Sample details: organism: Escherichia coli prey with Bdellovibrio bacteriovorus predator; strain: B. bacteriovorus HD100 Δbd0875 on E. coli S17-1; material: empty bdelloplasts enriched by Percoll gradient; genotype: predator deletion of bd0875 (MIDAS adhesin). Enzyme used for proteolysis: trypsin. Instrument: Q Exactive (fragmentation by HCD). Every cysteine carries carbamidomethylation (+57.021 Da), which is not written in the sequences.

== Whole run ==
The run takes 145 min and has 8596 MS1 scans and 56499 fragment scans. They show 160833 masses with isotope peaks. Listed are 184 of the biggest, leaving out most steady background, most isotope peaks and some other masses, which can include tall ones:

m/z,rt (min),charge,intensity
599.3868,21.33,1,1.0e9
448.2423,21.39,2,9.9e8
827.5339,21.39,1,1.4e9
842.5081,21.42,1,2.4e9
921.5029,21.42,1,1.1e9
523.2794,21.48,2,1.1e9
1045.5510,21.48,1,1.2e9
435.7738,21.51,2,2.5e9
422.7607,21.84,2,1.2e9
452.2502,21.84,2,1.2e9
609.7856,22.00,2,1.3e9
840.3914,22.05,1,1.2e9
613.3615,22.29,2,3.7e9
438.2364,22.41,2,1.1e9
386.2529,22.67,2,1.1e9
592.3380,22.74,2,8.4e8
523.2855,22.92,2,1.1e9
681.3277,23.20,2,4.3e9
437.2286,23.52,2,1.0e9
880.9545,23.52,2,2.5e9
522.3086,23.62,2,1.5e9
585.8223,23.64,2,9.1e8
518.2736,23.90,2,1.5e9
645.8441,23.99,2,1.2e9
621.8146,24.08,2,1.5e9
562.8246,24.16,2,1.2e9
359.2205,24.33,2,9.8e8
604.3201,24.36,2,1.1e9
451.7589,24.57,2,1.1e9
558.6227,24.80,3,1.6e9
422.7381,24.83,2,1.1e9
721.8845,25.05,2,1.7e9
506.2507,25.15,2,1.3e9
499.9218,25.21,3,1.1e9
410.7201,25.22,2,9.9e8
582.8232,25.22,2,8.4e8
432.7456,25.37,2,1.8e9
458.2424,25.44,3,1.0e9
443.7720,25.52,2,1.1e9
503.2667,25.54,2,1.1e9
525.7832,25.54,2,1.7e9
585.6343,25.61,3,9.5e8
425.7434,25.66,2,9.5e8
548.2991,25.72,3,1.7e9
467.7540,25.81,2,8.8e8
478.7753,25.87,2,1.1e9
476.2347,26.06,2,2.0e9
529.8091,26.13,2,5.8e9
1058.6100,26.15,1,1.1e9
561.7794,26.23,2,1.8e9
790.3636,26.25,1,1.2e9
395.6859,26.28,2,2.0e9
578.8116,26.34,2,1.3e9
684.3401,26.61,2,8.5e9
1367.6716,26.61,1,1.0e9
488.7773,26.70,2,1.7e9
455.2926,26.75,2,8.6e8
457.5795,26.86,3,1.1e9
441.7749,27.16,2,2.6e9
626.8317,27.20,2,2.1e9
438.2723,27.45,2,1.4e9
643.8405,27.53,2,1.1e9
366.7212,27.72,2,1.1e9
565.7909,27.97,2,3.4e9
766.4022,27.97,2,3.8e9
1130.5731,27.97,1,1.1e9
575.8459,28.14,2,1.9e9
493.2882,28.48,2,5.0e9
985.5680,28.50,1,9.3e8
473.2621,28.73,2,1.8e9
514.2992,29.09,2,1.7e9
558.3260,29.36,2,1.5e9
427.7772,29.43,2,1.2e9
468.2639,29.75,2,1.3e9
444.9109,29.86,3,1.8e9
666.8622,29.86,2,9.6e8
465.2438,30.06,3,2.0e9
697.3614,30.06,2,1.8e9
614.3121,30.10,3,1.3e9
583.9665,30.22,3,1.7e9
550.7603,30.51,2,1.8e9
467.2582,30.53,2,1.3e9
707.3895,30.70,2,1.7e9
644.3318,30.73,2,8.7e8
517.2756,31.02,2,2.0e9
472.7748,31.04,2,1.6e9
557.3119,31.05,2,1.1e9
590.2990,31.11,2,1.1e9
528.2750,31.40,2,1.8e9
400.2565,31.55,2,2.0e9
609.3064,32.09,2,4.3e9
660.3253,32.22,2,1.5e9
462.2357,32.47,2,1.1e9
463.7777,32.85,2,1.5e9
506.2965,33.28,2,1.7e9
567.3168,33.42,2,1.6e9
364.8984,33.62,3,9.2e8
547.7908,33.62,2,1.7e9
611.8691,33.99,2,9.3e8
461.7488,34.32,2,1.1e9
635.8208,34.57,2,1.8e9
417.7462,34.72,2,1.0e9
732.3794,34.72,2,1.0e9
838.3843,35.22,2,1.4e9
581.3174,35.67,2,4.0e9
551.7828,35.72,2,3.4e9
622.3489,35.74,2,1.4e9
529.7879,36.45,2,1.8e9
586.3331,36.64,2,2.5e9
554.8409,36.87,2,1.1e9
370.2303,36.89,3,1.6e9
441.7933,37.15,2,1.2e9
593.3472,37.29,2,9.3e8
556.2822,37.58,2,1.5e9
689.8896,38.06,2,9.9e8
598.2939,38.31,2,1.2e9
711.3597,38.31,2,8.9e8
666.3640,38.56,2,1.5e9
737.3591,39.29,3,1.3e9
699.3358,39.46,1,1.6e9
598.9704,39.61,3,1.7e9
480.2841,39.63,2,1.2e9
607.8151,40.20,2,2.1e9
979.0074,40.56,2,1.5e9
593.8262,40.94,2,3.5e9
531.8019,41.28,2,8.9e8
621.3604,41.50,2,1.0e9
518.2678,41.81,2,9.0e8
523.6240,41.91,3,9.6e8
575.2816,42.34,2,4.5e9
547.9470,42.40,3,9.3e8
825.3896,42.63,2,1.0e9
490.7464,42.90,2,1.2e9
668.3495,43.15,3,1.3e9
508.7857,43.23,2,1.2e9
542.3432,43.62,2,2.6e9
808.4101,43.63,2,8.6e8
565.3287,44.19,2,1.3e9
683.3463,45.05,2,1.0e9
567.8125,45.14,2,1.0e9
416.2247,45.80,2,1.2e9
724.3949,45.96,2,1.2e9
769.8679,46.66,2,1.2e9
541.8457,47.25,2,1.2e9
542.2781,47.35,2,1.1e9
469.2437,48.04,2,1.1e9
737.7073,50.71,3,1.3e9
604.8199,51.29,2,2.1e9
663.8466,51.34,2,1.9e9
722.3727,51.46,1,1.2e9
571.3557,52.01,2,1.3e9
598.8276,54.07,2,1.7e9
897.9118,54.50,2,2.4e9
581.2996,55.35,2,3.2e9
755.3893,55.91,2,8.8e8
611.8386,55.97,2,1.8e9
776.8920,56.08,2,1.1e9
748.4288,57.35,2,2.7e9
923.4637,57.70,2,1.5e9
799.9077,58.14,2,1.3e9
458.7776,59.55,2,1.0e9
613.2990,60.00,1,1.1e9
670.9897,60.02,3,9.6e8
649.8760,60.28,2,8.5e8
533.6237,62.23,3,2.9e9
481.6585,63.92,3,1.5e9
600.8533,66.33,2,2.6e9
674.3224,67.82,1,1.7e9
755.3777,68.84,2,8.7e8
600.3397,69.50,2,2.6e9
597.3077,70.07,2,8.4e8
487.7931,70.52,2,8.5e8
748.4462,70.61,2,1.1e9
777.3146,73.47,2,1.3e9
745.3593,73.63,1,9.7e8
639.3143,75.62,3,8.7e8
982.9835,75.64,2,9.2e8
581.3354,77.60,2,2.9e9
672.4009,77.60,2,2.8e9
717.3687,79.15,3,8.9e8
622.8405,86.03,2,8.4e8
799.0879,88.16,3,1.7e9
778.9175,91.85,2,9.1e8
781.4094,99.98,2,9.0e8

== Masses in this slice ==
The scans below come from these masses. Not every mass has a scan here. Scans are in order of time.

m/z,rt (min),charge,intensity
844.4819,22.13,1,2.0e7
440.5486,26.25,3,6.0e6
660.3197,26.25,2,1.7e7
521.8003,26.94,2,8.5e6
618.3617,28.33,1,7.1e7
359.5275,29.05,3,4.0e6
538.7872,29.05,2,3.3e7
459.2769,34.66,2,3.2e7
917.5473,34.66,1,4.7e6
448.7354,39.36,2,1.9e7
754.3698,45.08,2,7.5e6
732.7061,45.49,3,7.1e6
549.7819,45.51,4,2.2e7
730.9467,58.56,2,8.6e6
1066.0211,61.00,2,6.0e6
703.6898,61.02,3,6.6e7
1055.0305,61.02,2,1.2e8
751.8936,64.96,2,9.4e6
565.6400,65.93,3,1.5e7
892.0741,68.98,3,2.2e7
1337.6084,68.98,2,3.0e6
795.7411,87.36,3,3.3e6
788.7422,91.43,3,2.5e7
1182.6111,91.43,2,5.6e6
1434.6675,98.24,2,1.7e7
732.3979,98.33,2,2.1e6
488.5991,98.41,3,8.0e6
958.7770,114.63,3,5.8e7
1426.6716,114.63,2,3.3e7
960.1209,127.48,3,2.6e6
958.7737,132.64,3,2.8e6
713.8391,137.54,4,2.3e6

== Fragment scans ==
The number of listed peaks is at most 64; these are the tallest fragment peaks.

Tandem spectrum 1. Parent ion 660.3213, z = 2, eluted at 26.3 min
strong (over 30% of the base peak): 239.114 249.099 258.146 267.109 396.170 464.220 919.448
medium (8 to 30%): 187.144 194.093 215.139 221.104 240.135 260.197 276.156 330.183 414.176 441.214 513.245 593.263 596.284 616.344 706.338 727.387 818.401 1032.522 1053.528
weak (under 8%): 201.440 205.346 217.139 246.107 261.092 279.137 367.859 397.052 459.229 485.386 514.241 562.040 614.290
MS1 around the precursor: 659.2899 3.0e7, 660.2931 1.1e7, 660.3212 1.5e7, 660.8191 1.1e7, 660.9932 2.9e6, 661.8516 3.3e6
Peptide: HEFVTLEGMEK
ID confidence: almost certain
Marked peaks:
276.156: y(2)
464.220: y(4)
593.263: y(5)
706.338: y(6)
1053.528: y(9)
267.109: b(2)
414.176: b(3)
513.245: b(4)
614.290: b(5)
727.387: b(6)
258.146: y(2)-H2O
249.099: b(2)-H2O
396.170: b(3)-H2O
596.284: b(5)-H2O
239.114: a(2)
187.144: int. TL-CO
215.139: int. TL
261.092: int. ME

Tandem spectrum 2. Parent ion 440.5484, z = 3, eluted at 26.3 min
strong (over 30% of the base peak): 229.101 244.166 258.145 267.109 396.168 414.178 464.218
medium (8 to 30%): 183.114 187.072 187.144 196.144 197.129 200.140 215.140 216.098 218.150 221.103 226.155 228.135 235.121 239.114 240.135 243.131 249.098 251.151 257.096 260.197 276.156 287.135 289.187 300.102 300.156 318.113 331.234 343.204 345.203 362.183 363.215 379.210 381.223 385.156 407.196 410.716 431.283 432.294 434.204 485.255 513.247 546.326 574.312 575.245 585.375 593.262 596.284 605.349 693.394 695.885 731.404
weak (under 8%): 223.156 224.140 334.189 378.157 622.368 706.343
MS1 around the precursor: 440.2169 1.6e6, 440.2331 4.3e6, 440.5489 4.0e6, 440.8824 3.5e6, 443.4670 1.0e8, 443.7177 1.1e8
Same neutral mass as scan 1, in a different charge state and at about the same time. The peaks in common include that scan's b(2), b(3), b(4), y(2), y(4), y(5) and y(6).
Peptide: HEFVTLEGMEK
ID confidence: almost certain
Marked peaks:
276.156: y(2)
407.196: y(3)
464.218: y(4)
593.262: y(5)
706.343: y(6)
267.109: b(2)
414.178: b(3)
513.247: b(4)
258.145: y(2)-H2O
575.245: y(5)-H2O
249.098: b(2)-H2O
396.168: b(3)-H2O
596.284: b(5)-H2O
239.114: a(2)
485.255: a(4)
300.102: int. EGM-H2O
300.156: int. LEG
318.113: int. EGM

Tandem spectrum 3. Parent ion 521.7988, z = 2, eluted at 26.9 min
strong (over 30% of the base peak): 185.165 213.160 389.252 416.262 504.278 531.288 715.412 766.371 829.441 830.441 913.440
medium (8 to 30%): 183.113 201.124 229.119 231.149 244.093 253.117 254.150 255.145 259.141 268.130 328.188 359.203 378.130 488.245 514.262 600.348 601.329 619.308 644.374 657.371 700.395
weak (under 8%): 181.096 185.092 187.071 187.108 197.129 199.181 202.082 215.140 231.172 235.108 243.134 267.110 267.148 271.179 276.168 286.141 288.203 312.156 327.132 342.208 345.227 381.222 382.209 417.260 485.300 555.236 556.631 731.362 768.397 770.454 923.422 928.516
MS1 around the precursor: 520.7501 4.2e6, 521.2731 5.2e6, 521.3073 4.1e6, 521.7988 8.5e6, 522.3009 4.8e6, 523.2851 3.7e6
Peptide: LVDAIN[+0.9840]QLR
ID confidence: almost certain
Marked peaks:
288.203: y(2)
416.262: y(3)
531.288: y(4)
644.374: y(5)
715.412: y(6)
830.441: y(7)
213.160: b(2)
328.188: b(3)
271.179: y(2)-NH3
514.262: y(4)-NH3
185.165: a(2)
286.141: int. VDA

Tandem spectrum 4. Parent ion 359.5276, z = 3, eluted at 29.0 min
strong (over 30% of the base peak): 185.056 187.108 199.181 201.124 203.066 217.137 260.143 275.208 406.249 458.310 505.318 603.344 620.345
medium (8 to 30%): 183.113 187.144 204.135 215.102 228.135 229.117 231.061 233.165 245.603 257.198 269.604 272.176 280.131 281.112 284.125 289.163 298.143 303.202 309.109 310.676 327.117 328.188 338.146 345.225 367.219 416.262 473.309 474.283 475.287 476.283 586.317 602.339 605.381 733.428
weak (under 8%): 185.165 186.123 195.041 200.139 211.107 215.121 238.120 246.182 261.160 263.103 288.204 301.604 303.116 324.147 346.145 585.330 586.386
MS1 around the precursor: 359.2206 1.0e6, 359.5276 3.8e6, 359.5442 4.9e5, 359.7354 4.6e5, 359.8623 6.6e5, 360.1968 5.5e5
Peptide: DDIIDVMKK
ID confidence: almost certain
Marked peaks:
275.208: y(2)
406.249: y(3)
505.318: y(4)
620.345: y(5)
310.676: y(5)^2
733.428: y(6)
367.219: y(6)^2
231.061: b(2)
257.198: y(2)-H2O
602.339: y(5)-H2O
203.066: a(2)
328.188: int. IDV
346.145: int. DVM

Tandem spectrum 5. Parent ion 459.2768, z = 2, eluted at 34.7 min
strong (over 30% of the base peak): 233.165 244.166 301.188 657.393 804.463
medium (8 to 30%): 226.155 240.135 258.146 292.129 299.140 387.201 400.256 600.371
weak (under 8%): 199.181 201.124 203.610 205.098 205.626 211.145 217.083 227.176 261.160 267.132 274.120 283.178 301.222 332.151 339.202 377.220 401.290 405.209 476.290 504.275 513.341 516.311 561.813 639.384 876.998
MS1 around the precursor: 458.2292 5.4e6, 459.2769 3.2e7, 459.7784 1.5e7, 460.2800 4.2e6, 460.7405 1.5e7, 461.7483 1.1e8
Peptide: IFGSLVGPK
ID confidence: almost certain
Marked peaks:
244.166: y(2)
301.188: y(3)
400.256: y(4)
513.341: y(5)
600.371: y(6)
657.393: y(7)
804.463: y(8)
261.160: b(2)
226.155: y(2)-H2O
283.178: y(3)-H2O
639.384: y(7)-H2O
387.201: b(4)-H2O
233.165: a(2)
201.124: int. SL
205.098: int. FG
240.135: int. GSL-H2O
258.146: int. GSL
274.120: int. FGS-H2O
292.129: int. FGS

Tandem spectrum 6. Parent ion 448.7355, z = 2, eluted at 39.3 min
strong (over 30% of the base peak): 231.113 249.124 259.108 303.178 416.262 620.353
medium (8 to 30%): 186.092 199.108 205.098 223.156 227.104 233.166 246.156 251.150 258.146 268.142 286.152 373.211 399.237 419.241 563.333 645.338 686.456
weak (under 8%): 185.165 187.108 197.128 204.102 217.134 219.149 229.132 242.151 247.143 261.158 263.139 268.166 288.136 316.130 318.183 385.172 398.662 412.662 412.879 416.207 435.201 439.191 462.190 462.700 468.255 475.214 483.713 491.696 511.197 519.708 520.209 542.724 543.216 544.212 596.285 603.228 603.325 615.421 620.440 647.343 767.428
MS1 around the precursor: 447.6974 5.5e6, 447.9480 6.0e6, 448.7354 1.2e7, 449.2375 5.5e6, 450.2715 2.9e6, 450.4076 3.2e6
Peptide: EFGFIGAR
ID confidence: almost certain
Marked peaks:
246.156: y(2)
303.178: y(3)
416.262: y(4)
563.333: y(5)
620.353: y(6)
767.428: y(7)
229.132: y(2)-NH3
286.152: y(3)-NH3
399.237: y(4)-NH3
603.325: y(6)-NH3
259.108: b(2)-H2O
316.130: b(3)-H2O
249.124: a(2)
205.098: int. FG
233.166: int. FI-CO
242.151: int. IGA
261.158: int. FI
318.183: int. GFI

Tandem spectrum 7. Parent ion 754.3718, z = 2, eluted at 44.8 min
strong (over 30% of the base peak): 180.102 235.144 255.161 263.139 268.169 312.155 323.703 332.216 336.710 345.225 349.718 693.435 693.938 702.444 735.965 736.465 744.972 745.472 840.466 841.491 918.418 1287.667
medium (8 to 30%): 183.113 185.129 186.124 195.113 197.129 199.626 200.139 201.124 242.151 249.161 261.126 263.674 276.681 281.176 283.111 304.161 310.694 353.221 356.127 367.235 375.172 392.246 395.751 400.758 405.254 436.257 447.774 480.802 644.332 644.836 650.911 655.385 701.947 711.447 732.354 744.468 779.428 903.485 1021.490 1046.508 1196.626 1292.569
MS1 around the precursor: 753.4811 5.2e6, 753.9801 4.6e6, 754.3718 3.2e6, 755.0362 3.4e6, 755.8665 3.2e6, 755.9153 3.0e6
Peptide: EPM[+15.9949]FFGQPVNVAR
ID confidence: highly likely
Marked peaks:
345.225: y(3)
655.385: y(6)
840.466: y(8)
356.127: b(3)-H2O

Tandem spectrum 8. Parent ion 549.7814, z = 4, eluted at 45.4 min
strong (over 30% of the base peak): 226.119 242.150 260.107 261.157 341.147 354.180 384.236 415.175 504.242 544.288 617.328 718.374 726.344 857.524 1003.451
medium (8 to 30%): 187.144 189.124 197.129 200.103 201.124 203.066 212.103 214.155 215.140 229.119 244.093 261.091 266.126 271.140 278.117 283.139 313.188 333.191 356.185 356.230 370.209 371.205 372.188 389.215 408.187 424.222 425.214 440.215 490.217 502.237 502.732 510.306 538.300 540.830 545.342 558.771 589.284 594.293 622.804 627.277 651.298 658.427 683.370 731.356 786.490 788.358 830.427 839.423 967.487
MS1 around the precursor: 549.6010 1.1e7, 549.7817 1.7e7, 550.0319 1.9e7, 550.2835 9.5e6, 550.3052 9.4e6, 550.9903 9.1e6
Peptide: SDVPQGAAILGAISGAHHVHQM
ID confidence: almost certain
Marked peaks:
278.117: y(2)
415.175: y(3)
651.298: y(5)
788.358: y(6)
1003.451: y(9)
502.237: y(9)^2
558.771: y(10)^2
594.293: y(11)^2
622.804: y(12)^2
203.066: b(2)
726.344: b(8)
839.423: b(9)
260.107: y(2)-H2O
261.091: y(2)-NH3

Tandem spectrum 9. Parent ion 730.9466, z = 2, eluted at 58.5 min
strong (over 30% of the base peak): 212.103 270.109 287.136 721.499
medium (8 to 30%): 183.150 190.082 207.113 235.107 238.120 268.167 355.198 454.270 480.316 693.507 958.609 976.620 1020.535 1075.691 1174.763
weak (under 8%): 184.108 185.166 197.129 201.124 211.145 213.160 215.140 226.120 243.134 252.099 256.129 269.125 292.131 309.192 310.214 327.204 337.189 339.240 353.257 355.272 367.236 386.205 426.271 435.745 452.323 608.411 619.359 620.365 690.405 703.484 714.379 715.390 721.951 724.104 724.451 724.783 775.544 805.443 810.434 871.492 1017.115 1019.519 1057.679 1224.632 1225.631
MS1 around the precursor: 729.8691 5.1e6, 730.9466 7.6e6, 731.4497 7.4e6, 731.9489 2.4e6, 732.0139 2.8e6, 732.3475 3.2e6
Peptide: KLLGPIVPGTVVPNG
ID confidence: highly likely
Marked peaks:
190.082: y(2)
287.136: y(3)
386.205: y(4)
355.272: b(3)
721.499: b(7)
976.620: b(10)
1075.691: b(11)
1174.763: b(12)
269.125: y(3)-H2O
270.109: y(3)-NH3
703.484: b(7)-H2O
958.609: b(10)-H2O
1057.679: b(11)-H2O
693.507: a(7)
183.150: int. PI-CO
184.108: int. PN-CO
185.166: int. IV-CO
197.129: int. VP
201.124: int. TV
211.145: int. PI
212.103: int. PN
213.160: int. IV
238.120: int. PGT-H2O
256.129: int. PGT
268.167: int. LGP
310.214: int. PIV
355.198: int. VPGT
367.236: int. GPIV
454.270: int. PGTVV

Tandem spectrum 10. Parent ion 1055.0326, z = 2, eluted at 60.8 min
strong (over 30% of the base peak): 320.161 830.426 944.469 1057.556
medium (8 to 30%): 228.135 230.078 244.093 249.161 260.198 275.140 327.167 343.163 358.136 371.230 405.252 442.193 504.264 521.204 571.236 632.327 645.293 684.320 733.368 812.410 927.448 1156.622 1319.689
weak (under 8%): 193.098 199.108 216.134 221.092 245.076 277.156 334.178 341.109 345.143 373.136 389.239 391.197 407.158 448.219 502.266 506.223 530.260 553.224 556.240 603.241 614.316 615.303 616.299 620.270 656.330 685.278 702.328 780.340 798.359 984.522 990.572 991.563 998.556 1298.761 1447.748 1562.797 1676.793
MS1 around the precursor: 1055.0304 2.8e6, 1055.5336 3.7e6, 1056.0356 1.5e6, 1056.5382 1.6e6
Peptide: VGYINDQYVLNPTQDELK
ID confidence: almost certain
Marked peaks:
260.198: y(2)
389.239: y(3)
504.264: y(4)
632.327: y(5)
733.368: y(6)
830.426: y(7)
944.469: y(8)
1057.556: y(9)
1156.622: y(10)
1319.689: y(11)
1447.748: y(12)
1676.793: y(14)
320.161: b(3)
371.230: y(3)-H2O
614.316: y(5)-H2O
615.303: y(5)-NH3
812.410: y(7)-H2O
927.448: y(8)-NH3
530.260: b(5)-NH3
645.293: b(6)-NH3
193.098: int. GY-CO
199.108: int. PT
221.092: int. GY
228.135: int. IN
230.078: int. ND
244.093: int. DQ
245.076: int. DE
249.161: int. YI-CO
277.156: int. YI
327.167: int. PTQ
334.178: int. GYI
343.163: int. IND
345.143: int. TQD
358.136: int. NDQ
373.136: int. QDE
391.197: int. YIN
407.158: int. DQY
442.193: int. PTQD
448.219: int. GYIN
506.223: int. YIND
571.236: int. PTQDE
684.320: int. PTQDEL

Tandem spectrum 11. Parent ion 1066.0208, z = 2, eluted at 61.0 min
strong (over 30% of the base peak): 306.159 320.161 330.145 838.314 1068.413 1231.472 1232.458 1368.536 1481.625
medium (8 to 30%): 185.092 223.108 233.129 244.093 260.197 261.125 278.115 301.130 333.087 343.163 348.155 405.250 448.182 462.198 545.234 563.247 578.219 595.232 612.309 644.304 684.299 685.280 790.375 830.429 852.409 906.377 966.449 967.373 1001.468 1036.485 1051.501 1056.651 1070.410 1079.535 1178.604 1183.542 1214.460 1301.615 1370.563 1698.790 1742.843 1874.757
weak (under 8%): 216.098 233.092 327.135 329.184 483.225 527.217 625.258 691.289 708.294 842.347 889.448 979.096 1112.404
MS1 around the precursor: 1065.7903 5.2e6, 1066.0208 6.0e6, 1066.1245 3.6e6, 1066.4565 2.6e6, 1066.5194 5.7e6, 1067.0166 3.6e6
Peptide: VGYINDQYVLNPTQDELK with a sodium ion in place of a proton (+21.982 Da) (unlocalised)
ID confidence: about even
Marked peaks:
260.197: y(2)
852.409: y(7)
966.449: y(8)
1079.535: y(9)
1178.604: y(10)
1698.790: y(14)
320.161: b(3)
790.375: b(7)
644.304: b(6)-H2O

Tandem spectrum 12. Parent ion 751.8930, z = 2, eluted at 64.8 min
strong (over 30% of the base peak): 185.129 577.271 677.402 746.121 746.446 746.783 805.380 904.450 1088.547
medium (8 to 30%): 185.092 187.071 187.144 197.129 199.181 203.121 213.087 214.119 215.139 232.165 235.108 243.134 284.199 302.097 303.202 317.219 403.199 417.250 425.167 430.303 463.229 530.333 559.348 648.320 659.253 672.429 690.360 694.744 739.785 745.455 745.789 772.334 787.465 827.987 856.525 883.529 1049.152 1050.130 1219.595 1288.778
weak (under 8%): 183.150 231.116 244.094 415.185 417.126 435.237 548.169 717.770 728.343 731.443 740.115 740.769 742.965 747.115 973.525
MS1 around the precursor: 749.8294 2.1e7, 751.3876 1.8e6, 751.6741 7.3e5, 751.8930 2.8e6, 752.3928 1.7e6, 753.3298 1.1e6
Peptide: AIVMDDADLELAVK
ID confidence: almost certain
Marked peaks:
317.219: y(3)
430.303: y(4)
559.348: y(5)
672.429: y(6)
787.465: y(7)
973.525: y(9)
1088.547: y(10)
1219.595: y(11)
185.129: b(2)
284.199: b(3)
302.097: int. DDA
415.185: int. DADL
417.126: int. DDAD

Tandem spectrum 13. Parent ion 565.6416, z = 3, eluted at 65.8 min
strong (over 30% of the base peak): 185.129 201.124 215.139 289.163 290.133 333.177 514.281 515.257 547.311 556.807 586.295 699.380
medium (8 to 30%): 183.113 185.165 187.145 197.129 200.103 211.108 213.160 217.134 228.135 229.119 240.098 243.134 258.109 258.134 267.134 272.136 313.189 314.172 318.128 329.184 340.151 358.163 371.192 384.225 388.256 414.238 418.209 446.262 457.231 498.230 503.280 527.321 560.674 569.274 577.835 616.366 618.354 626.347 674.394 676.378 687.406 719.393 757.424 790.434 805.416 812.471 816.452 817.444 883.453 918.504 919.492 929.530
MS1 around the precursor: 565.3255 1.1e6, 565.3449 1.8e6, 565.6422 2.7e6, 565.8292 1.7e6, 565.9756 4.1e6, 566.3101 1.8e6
Peptide: ALAQIEQELIAPENR
ID confidence: almost certain
Marked peaks:
289.163: y(2)
418.209: y(3)
515.257: y(4)
258.134: y(4)^2
586.295: y(5)
699.380: y(6)
812.471: y(7)
185.129: b(2)
384.225: b(4)
626.347: b(6)
883.453: b(8)
272.136: y(2)-NH3
498.230: y(4)-NH3
569.274: y(5)-NH3
313.189: int. LAQ
371.192: int. QIE

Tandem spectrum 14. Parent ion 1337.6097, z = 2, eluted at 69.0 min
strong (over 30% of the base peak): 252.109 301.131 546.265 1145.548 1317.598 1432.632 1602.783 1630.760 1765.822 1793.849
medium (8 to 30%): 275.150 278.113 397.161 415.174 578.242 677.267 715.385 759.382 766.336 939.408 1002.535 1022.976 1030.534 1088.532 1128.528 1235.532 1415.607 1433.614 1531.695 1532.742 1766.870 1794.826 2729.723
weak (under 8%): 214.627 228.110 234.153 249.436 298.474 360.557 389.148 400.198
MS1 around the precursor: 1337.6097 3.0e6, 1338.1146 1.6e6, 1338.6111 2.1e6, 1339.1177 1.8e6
Peptide: RYPEVNASIDGDDVVYHNYFDVS
ID confidence: almost certain
Marked peaks:
546.265: b(4)
759.382: b(6)
1030.534: b(9)
1145.548: b(10)
1317.598: b(12)
1432.632: b(13)
1531.695: b(14)
1630.760: b(15)
1793.849: b(16)
1022.976: b(18)^2
1235.532: b(21)^2
400.198: b(3)-NH3
1128.528: b(10)-NH3
1415.607: b(13)-NH3
1002.535: a(9)
1765.822: a(16)
252.109: int. HN
278.113: int. NY
301.131: int. YH
415.174: int. YHN

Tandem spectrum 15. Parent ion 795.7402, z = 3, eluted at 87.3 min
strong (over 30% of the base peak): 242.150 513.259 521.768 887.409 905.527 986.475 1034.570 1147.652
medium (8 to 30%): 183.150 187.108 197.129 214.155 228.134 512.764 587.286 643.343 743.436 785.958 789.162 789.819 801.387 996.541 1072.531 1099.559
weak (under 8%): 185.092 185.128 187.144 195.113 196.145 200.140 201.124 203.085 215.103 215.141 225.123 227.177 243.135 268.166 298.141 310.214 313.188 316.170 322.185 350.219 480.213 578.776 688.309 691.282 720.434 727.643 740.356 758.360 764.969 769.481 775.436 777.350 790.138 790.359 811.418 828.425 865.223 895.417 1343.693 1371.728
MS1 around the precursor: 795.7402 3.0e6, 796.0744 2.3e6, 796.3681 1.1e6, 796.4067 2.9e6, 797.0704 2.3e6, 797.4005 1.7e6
Peptide: QLINTVHVDMLIVPLRDEEE with a sodium ion in place of a proton (+21.982 Da); the site is not settled
ID confidence: about even
Marked peaks:
790.359: y(6)
887.409: y(7)
986.475: y(8)
1099.559: y(9)
1343.693: y(11)
1072.531: y(18)^2
242.150: b(2)
905.527: b(8)
521.768: b(9)^2
587.286: b(10)^2
225.123: b(2)-NH3
512.764: b(9)-H2O^2
513.259: b(9)-NH3^2
578.776: b(10)-NH3^2
214.155: a(2)
197.129: int. VP
200.140: int. IN-CO
201.124: int. TV
227.177: int. LI
228.134: int. IN
310.214: int. IVP
740.356: int. PLRDEE

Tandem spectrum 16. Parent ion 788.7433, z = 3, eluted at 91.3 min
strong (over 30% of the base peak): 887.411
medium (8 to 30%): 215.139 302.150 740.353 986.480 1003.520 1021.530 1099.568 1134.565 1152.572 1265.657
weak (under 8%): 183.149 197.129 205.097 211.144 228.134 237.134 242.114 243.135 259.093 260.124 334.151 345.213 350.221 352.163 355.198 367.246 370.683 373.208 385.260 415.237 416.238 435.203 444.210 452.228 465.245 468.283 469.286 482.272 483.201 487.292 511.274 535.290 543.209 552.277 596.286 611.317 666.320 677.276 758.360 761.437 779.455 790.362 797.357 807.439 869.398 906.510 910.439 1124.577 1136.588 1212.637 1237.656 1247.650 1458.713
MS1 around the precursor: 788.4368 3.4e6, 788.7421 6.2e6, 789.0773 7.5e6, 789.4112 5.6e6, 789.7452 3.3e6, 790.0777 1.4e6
Peptide: Q[+0.9840]LINTVHVDMLIVPLRDEEE
ID confidence: almost certain
Marked peaks:
677.276: y(5)
790.362: y(6)
887.411: y(7)
444.210: y(7)^2
986.480: y(8)
1099.568: y(9)
1212.637: y(10)
1458.713: y(12)
243.135: b(2)
807.439: b(7)
906.510: b(8)
1021.530: b(9)
511.274: b(9)^2
1152.572: b(10)
1265.657: b(11)
259.093: y(2)-H2O
869.398: y(7)-H2O
435.203: y(7)-H2O^2
1003.520: b(9)-H2O
1134.565: b(10)-H2O
1247.650: b(11)-H2O
215.139: a(2)
1124.577: a(10)
1237.656: a(11)
183.149: int. PL-CO
197.129: int. VP
211.144: int. PL
228.134: int. IN
237.134: int. VH
352.163: int. HVD
367.246: int. PLR
452.228: int. NTVH
482.272: int. PLRD
483.201: int. HVDM
611.317: int. PLRDE

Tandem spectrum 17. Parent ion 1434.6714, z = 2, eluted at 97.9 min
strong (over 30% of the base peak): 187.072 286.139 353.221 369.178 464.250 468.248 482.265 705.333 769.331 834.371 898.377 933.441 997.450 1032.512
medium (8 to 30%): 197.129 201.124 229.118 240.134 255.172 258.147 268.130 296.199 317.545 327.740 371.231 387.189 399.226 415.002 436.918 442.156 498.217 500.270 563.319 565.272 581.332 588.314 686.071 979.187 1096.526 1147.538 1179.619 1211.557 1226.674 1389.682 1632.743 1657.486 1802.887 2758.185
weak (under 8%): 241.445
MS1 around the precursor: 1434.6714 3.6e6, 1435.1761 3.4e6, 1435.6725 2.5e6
Peptide: EGVITVEDGTGLQDELDVVEGM[+15.9949]QFDR via the M+1 peak
ID confidence: more likely than not
Next best: EGVITVEDGTGLEDELDVVEGM[+15.9949]QFDR (less likely)
Marked peaks (best match):
565.272: y(4)
769.331: y(6)
898.377: y(7)
997.450: y(8)
1096.526: y(9)
1211.557: y(10)
187.072: b(2)
286.139: b(3)
399.226: b(4)
500.270: b(5)
705.333: y(6)-CH4SO
834.371: y(7)-CH4SO
933.441: y(8)-CH4SO
1032.512: y(9)-CH4SO
1147.538: y(10)-CH4SO
268.130: b(3)-H2O
482.265: b(5)-H2O
581.332: b(6)-H2O
258.147: a(3)
371.231: a(4)

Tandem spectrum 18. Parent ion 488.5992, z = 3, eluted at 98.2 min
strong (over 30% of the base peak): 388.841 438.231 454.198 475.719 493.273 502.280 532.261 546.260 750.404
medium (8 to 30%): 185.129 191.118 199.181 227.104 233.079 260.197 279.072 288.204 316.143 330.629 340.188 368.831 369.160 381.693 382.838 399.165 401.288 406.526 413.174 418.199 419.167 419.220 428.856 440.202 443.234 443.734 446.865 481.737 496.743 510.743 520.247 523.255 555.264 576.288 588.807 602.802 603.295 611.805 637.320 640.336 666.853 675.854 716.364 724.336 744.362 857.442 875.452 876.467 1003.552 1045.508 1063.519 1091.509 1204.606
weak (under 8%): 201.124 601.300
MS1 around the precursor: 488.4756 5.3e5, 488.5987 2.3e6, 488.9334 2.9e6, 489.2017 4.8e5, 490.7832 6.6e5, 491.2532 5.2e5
Peptide: LAFEPGVIPELLK and a calcium ion in place of two protons (+37.947 Da), position not fixed by the fragments
ID confidence: highly likely
Marked peaks:
260.197: y(2)
637.320: y(5)
750.404: y(6)
1003.552: y(9)
502.280: y(9)^2
640.336: y(11)^2
675.854: y(12)^2
185.129: b(2)
1091.509: b(10)
493.273: y(9)-H2O^2
666.853: y(12)-H2O^2
443.234: b(4)-H2O
1063.519: a(10)

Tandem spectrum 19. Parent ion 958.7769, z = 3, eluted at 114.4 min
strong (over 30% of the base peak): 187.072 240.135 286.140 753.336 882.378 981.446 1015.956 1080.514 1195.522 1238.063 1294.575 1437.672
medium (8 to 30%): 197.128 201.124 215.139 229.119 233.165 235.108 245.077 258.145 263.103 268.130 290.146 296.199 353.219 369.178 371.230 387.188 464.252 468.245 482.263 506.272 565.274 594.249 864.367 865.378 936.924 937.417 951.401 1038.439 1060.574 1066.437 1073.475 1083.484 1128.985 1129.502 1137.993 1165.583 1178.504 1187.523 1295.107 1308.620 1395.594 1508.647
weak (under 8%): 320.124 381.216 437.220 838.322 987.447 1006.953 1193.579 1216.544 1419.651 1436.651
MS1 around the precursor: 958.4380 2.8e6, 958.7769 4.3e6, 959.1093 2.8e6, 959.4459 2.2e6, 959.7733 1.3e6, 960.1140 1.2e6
Peptide: EGVITVEDGTGLEDELDVVEGMQFDR with a sodium ion in place of a proton (+21.982 Da) (unlocalised)
ID confidence: highly likely
Marked peaks:
290.146: y(2)
437.220: y(3)
565.274: y(4)
753.336: y(6)
882.378: y(7)
981.446: y(8)
1080.514: y(9)
1308.620: y(11)
1437.672: y(12)
187.072: b(2)
286.140: b(3)
1193.579: b(12)
864.367: y(7)-H2O
1178.504: y(10)-NH3
268.130: b(3)-H2O
381.216: b(4)-H2O
482.263: b(5)-H2O
258.145: a(3)
197.128: int. IT-H2O
201.124: int. TV
215.139: int. IT
229.119: int. LD
235.108: int. FD-CO
245.077: int. ED
263.103: int. FD
371.230: int. GVIT

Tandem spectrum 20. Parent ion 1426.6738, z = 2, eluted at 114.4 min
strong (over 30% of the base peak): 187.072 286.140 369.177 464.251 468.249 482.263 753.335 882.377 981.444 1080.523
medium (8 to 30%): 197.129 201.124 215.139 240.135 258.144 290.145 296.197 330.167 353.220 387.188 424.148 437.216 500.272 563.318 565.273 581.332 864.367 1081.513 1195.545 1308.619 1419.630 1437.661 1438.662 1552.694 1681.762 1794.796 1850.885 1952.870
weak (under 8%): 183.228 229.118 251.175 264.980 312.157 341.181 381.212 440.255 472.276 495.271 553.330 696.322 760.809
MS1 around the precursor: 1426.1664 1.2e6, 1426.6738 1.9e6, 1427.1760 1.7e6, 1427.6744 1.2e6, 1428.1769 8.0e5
Peptide: EGVITVEDGTGLQDELDVVEGMQFDR via the M+1 peak
ID confidence: more likely than not
Next best: EGVITVEDGTGLEDELDVVEGMQFDR (less likely)
Marked peaks (best match):
290.145: y(2)
437.216: y(3)
565.273: y(4)
696.322: y(5)
753.335: y(6)
882.377: y(7)
981.444: y(8)
1080.523: y(9)
1195.545: y(10)
1308.619: y(11)
1437.661: y(12)
1552.694: y(13)
187.072: b(2)
286.140: b(3)
500.272: b(5)
864.367: y(7)-H2O
381.212: b(4)-H2O
482.263: b(5)-H2O
581.332: b(6)-H2O
258.144: a(3)
472.276: a(5)
197.129: int. IT-H2O
201.124: int. TV
215.139: int. IT
229.118: int. VE
312.157: int. TVE-H2O
330.167: int. TVE
1438.662: y(12) iso1

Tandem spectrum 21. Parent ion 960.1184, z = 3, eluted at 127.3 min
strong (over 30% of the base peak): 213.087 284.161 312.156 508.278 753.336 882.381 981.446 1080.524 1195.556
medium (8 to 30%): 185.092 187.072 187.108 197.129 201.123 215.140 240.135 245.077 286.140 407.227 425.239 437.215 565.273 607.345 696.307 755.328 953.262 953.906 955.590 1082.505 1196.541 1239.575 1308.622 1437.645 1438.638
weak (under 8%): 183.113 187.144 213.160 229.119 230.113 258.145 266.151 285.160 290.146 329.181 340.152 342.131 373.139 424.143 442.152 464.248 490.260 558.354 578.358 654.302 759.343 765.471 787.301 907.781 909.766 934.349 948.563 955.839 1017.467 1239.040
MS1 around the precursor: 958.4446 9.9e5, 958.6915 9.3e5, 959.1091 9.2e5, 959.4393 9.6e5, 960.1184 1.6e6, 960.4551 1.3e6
Relative to scan 19, the neutral mass is about 4.02 Da heavier. Recurring here: that scan's y(2), y(3), y(4), y(6), y(7), y(8), y(9) and y(11).
Peptide: [+26.0157]-EGVITVEDGTGLEDELDVVEGMQFDR
ID confidence: highly likely
Marked peaks:
290.146: y(2)
437.215: y(3)
565.273: y(4)
696.307: y(5)
753.336: y(6)
882.381: y(7)
981.446: y(8)
1080.524: y(9)
1195.556: y(10)
1308.622: y(11)
213.087: b(2)
312.156: b(3)
425.239: b(4)
340.152: y(5)-NH3^2
407.227: b(4)-H2O
508.278: b(5)-H2O
607.345: b(6)-H2O
185.092: a(2)
284.161: a(3)
183.113: int. TV-H2O
187.072: int. EG
187.144: int. IT-CO
197.129: int. IT-H2O
201.123: int. TV
213.160: int. VI
215.140: int. IT
229.119: int. VE
245.077: int. ED
286.140: int. VEG
329.181: int. GTGL

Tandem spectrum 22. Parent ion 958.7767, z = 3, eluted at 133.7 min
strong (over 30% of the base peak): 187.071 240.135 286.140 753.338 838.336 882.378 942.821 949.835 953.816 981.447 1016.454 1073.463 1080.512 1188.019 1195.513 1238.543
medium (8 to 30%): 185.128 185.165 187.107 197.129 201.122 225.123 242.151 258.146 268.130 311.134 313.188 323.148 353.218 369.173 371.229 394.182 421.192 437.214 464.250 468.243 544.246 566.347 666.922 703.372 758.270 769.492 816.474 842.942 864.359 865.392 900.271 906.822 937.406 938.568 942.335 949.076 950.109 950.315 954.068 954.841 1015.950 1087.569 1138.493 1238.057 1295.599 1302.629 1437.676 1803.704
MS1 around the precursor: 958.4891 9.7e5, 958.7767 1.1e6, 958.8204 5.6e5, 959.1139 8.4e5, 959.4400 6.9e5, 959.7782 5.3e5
The same precursor as scan 19, but 19 min later. A modification may sit on another residue here, which would move the fragments between the two sites. Recurring here: that scan's b(2), b(3), y(3), y(6), y(7), y(8), y(9) and y(12).
Peptide: EGVITVEDGTGLEDELDVVEGMQFDR and a sodium ion in place of a proton (+21.982 Da), position not fixed by the fragments
ID confidence: highly likely
Marked peaks:
437.214: y(3)
753.338: y(6)
882.378: y(7)
981.447: y(8)
1080.512: y(9)
1437.676: y(12)
937.406: y(16)^2
1016.454: y(18)^2
1138.493: y(20)^2
1188.019: y(21)^2
1238.543: y(22)^2
187.071: b(2)
286.140: b(3)
864.359: y(7)-H2O
268.130: b(3)-H2O
258.146: a(3)
201.122: int. TV
371.229: int. GVIT

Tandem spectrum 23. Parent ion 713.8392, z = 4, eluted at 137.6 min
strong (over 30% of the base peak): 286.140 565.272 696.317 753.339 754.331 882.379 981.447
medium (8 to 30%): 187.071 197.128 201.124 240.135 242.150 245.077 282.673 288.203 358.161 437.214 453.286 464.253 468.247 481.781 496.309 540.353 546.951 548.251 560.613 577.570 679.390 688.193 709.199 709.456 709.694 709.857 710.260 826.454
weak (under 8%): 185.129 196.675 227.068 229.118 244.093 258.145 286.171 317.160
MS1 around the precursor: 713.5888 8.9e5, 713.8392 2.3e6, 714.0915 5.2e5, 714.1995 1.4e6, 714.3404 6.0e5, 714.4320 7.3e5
Against scan 22, this peptide measures about 21.98 Da lighter. Recurring here: that scan's b(2), b(3), y(3), y(6), y(7) and y(8).
Peptide: EGVITVEDGTGLEDELDVVEGMQFDR
ID confidence: about even
Next best: EGVITVEDGTGLQDELDVVEGMQFDR via the M+1 peak (less likely)
Marked peaks (best match):
437.214: y(3)
565.272: y(4)
696.317: y(5)
753.339: y(6)
882.379: y(7)
981.447: y(8)
187.071: b(2)
286.140: b(3)
548.251: y(4)-NH3
258.145: a(3)
201.124: int. TV
227.068: int. ED-H2O
229.118: int. VE
245.077: int. ED
358.161: int. LED

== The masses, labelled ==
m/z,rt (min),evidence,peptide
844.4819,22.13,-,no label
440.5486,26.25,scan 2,HEFVTLEGMEK
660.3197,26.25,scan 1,HEFVTLEGMEK
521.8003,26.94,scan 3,LVDAIN[+0.9840]QLR
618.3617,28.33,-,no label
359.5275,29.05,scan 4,DDIIDVMKK
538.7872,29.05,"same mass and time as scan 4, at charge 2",DDIIDVMKK
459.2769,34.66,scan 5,IFGSLVGPK
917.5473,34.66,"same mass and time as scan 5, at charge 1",IFGSLVGPK
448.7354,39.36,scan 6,EFGFIGAR
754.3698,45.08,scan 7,EPM[+15.9949]FFGQPVNVAR
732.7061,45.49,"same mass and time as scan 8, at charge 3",SDVPQGAAILGAISGAHHVHQM
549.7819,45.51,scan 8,SDVPQGAAILGAISGAHHVHQM
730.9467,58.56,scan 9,KLLGPIVPGTVVPNG
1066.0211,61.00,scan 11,VGYINDQYVLNPTQDELK with a sodium ion in place of a proton (+21.982 Da); the site is not settled (only a guess)
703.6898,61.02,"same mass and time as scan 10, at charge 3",VGYINDQYVLNPTQDELK
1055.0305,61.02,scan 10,VGYINDQYVLNPTQDELK
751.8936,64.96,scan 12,AIVMDDADLELAVK
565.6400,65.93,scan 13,ALAQIEQELIAPENR
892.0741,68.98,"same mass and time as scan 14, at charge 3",RYPEVNASIDGDDVVYHNYFDVS
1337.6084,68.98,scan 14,RYPEVNASIDGDDVVYHNYFDVS
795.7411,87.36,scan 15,QLINTVHVDMLIVPLRDEEE with a sodium ion in place of a proton (+21.982 Da) (unlocalised) (only a guess)
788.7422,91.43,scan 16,Q[+0.9840]LINTVHVDMLIVPLRDEEE
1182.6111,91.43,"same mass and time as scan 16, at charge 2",Q[+0.9840]LINTVHVDMLIVPLRDEEE
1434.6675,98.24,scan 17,EGVITVEDGTGLQDELDVVEGM[+15.9949]QFDR via the M+1 peak (uncertain)
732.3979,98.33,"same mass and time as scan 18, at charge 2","LAFEPGVIPELLK and a calcium ion in place of two protons (+37.947 Da), position not fixed by the fragments"
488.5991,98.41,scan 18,LAFEPGVIPELLK with a calcium ion in place of two protons (+37.947 Da); the site is not settled
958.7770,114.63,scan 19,"EGVITVEDGTGLEDELDVVEGMQFDR plus a sodium ion in place of a proton (+21.982 Da), site not determined"
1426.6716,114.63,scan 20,EGVITVEDGTGLQDELDVVEGMQFDR via the M+1 peak (uncertain)
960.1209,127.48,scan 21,[+26.0157]-EGVITVEDGTGLEDELDVVEGMQFDR
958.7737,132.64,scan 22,EGVITVEDGTGLEDELDVVEGMQFDR with a sodium ion in place of a proton (+21.982 Da); the site is not settled
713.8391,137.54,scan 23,EGVITVEDGTGLEDELDVVEGMQFDR (uncertain)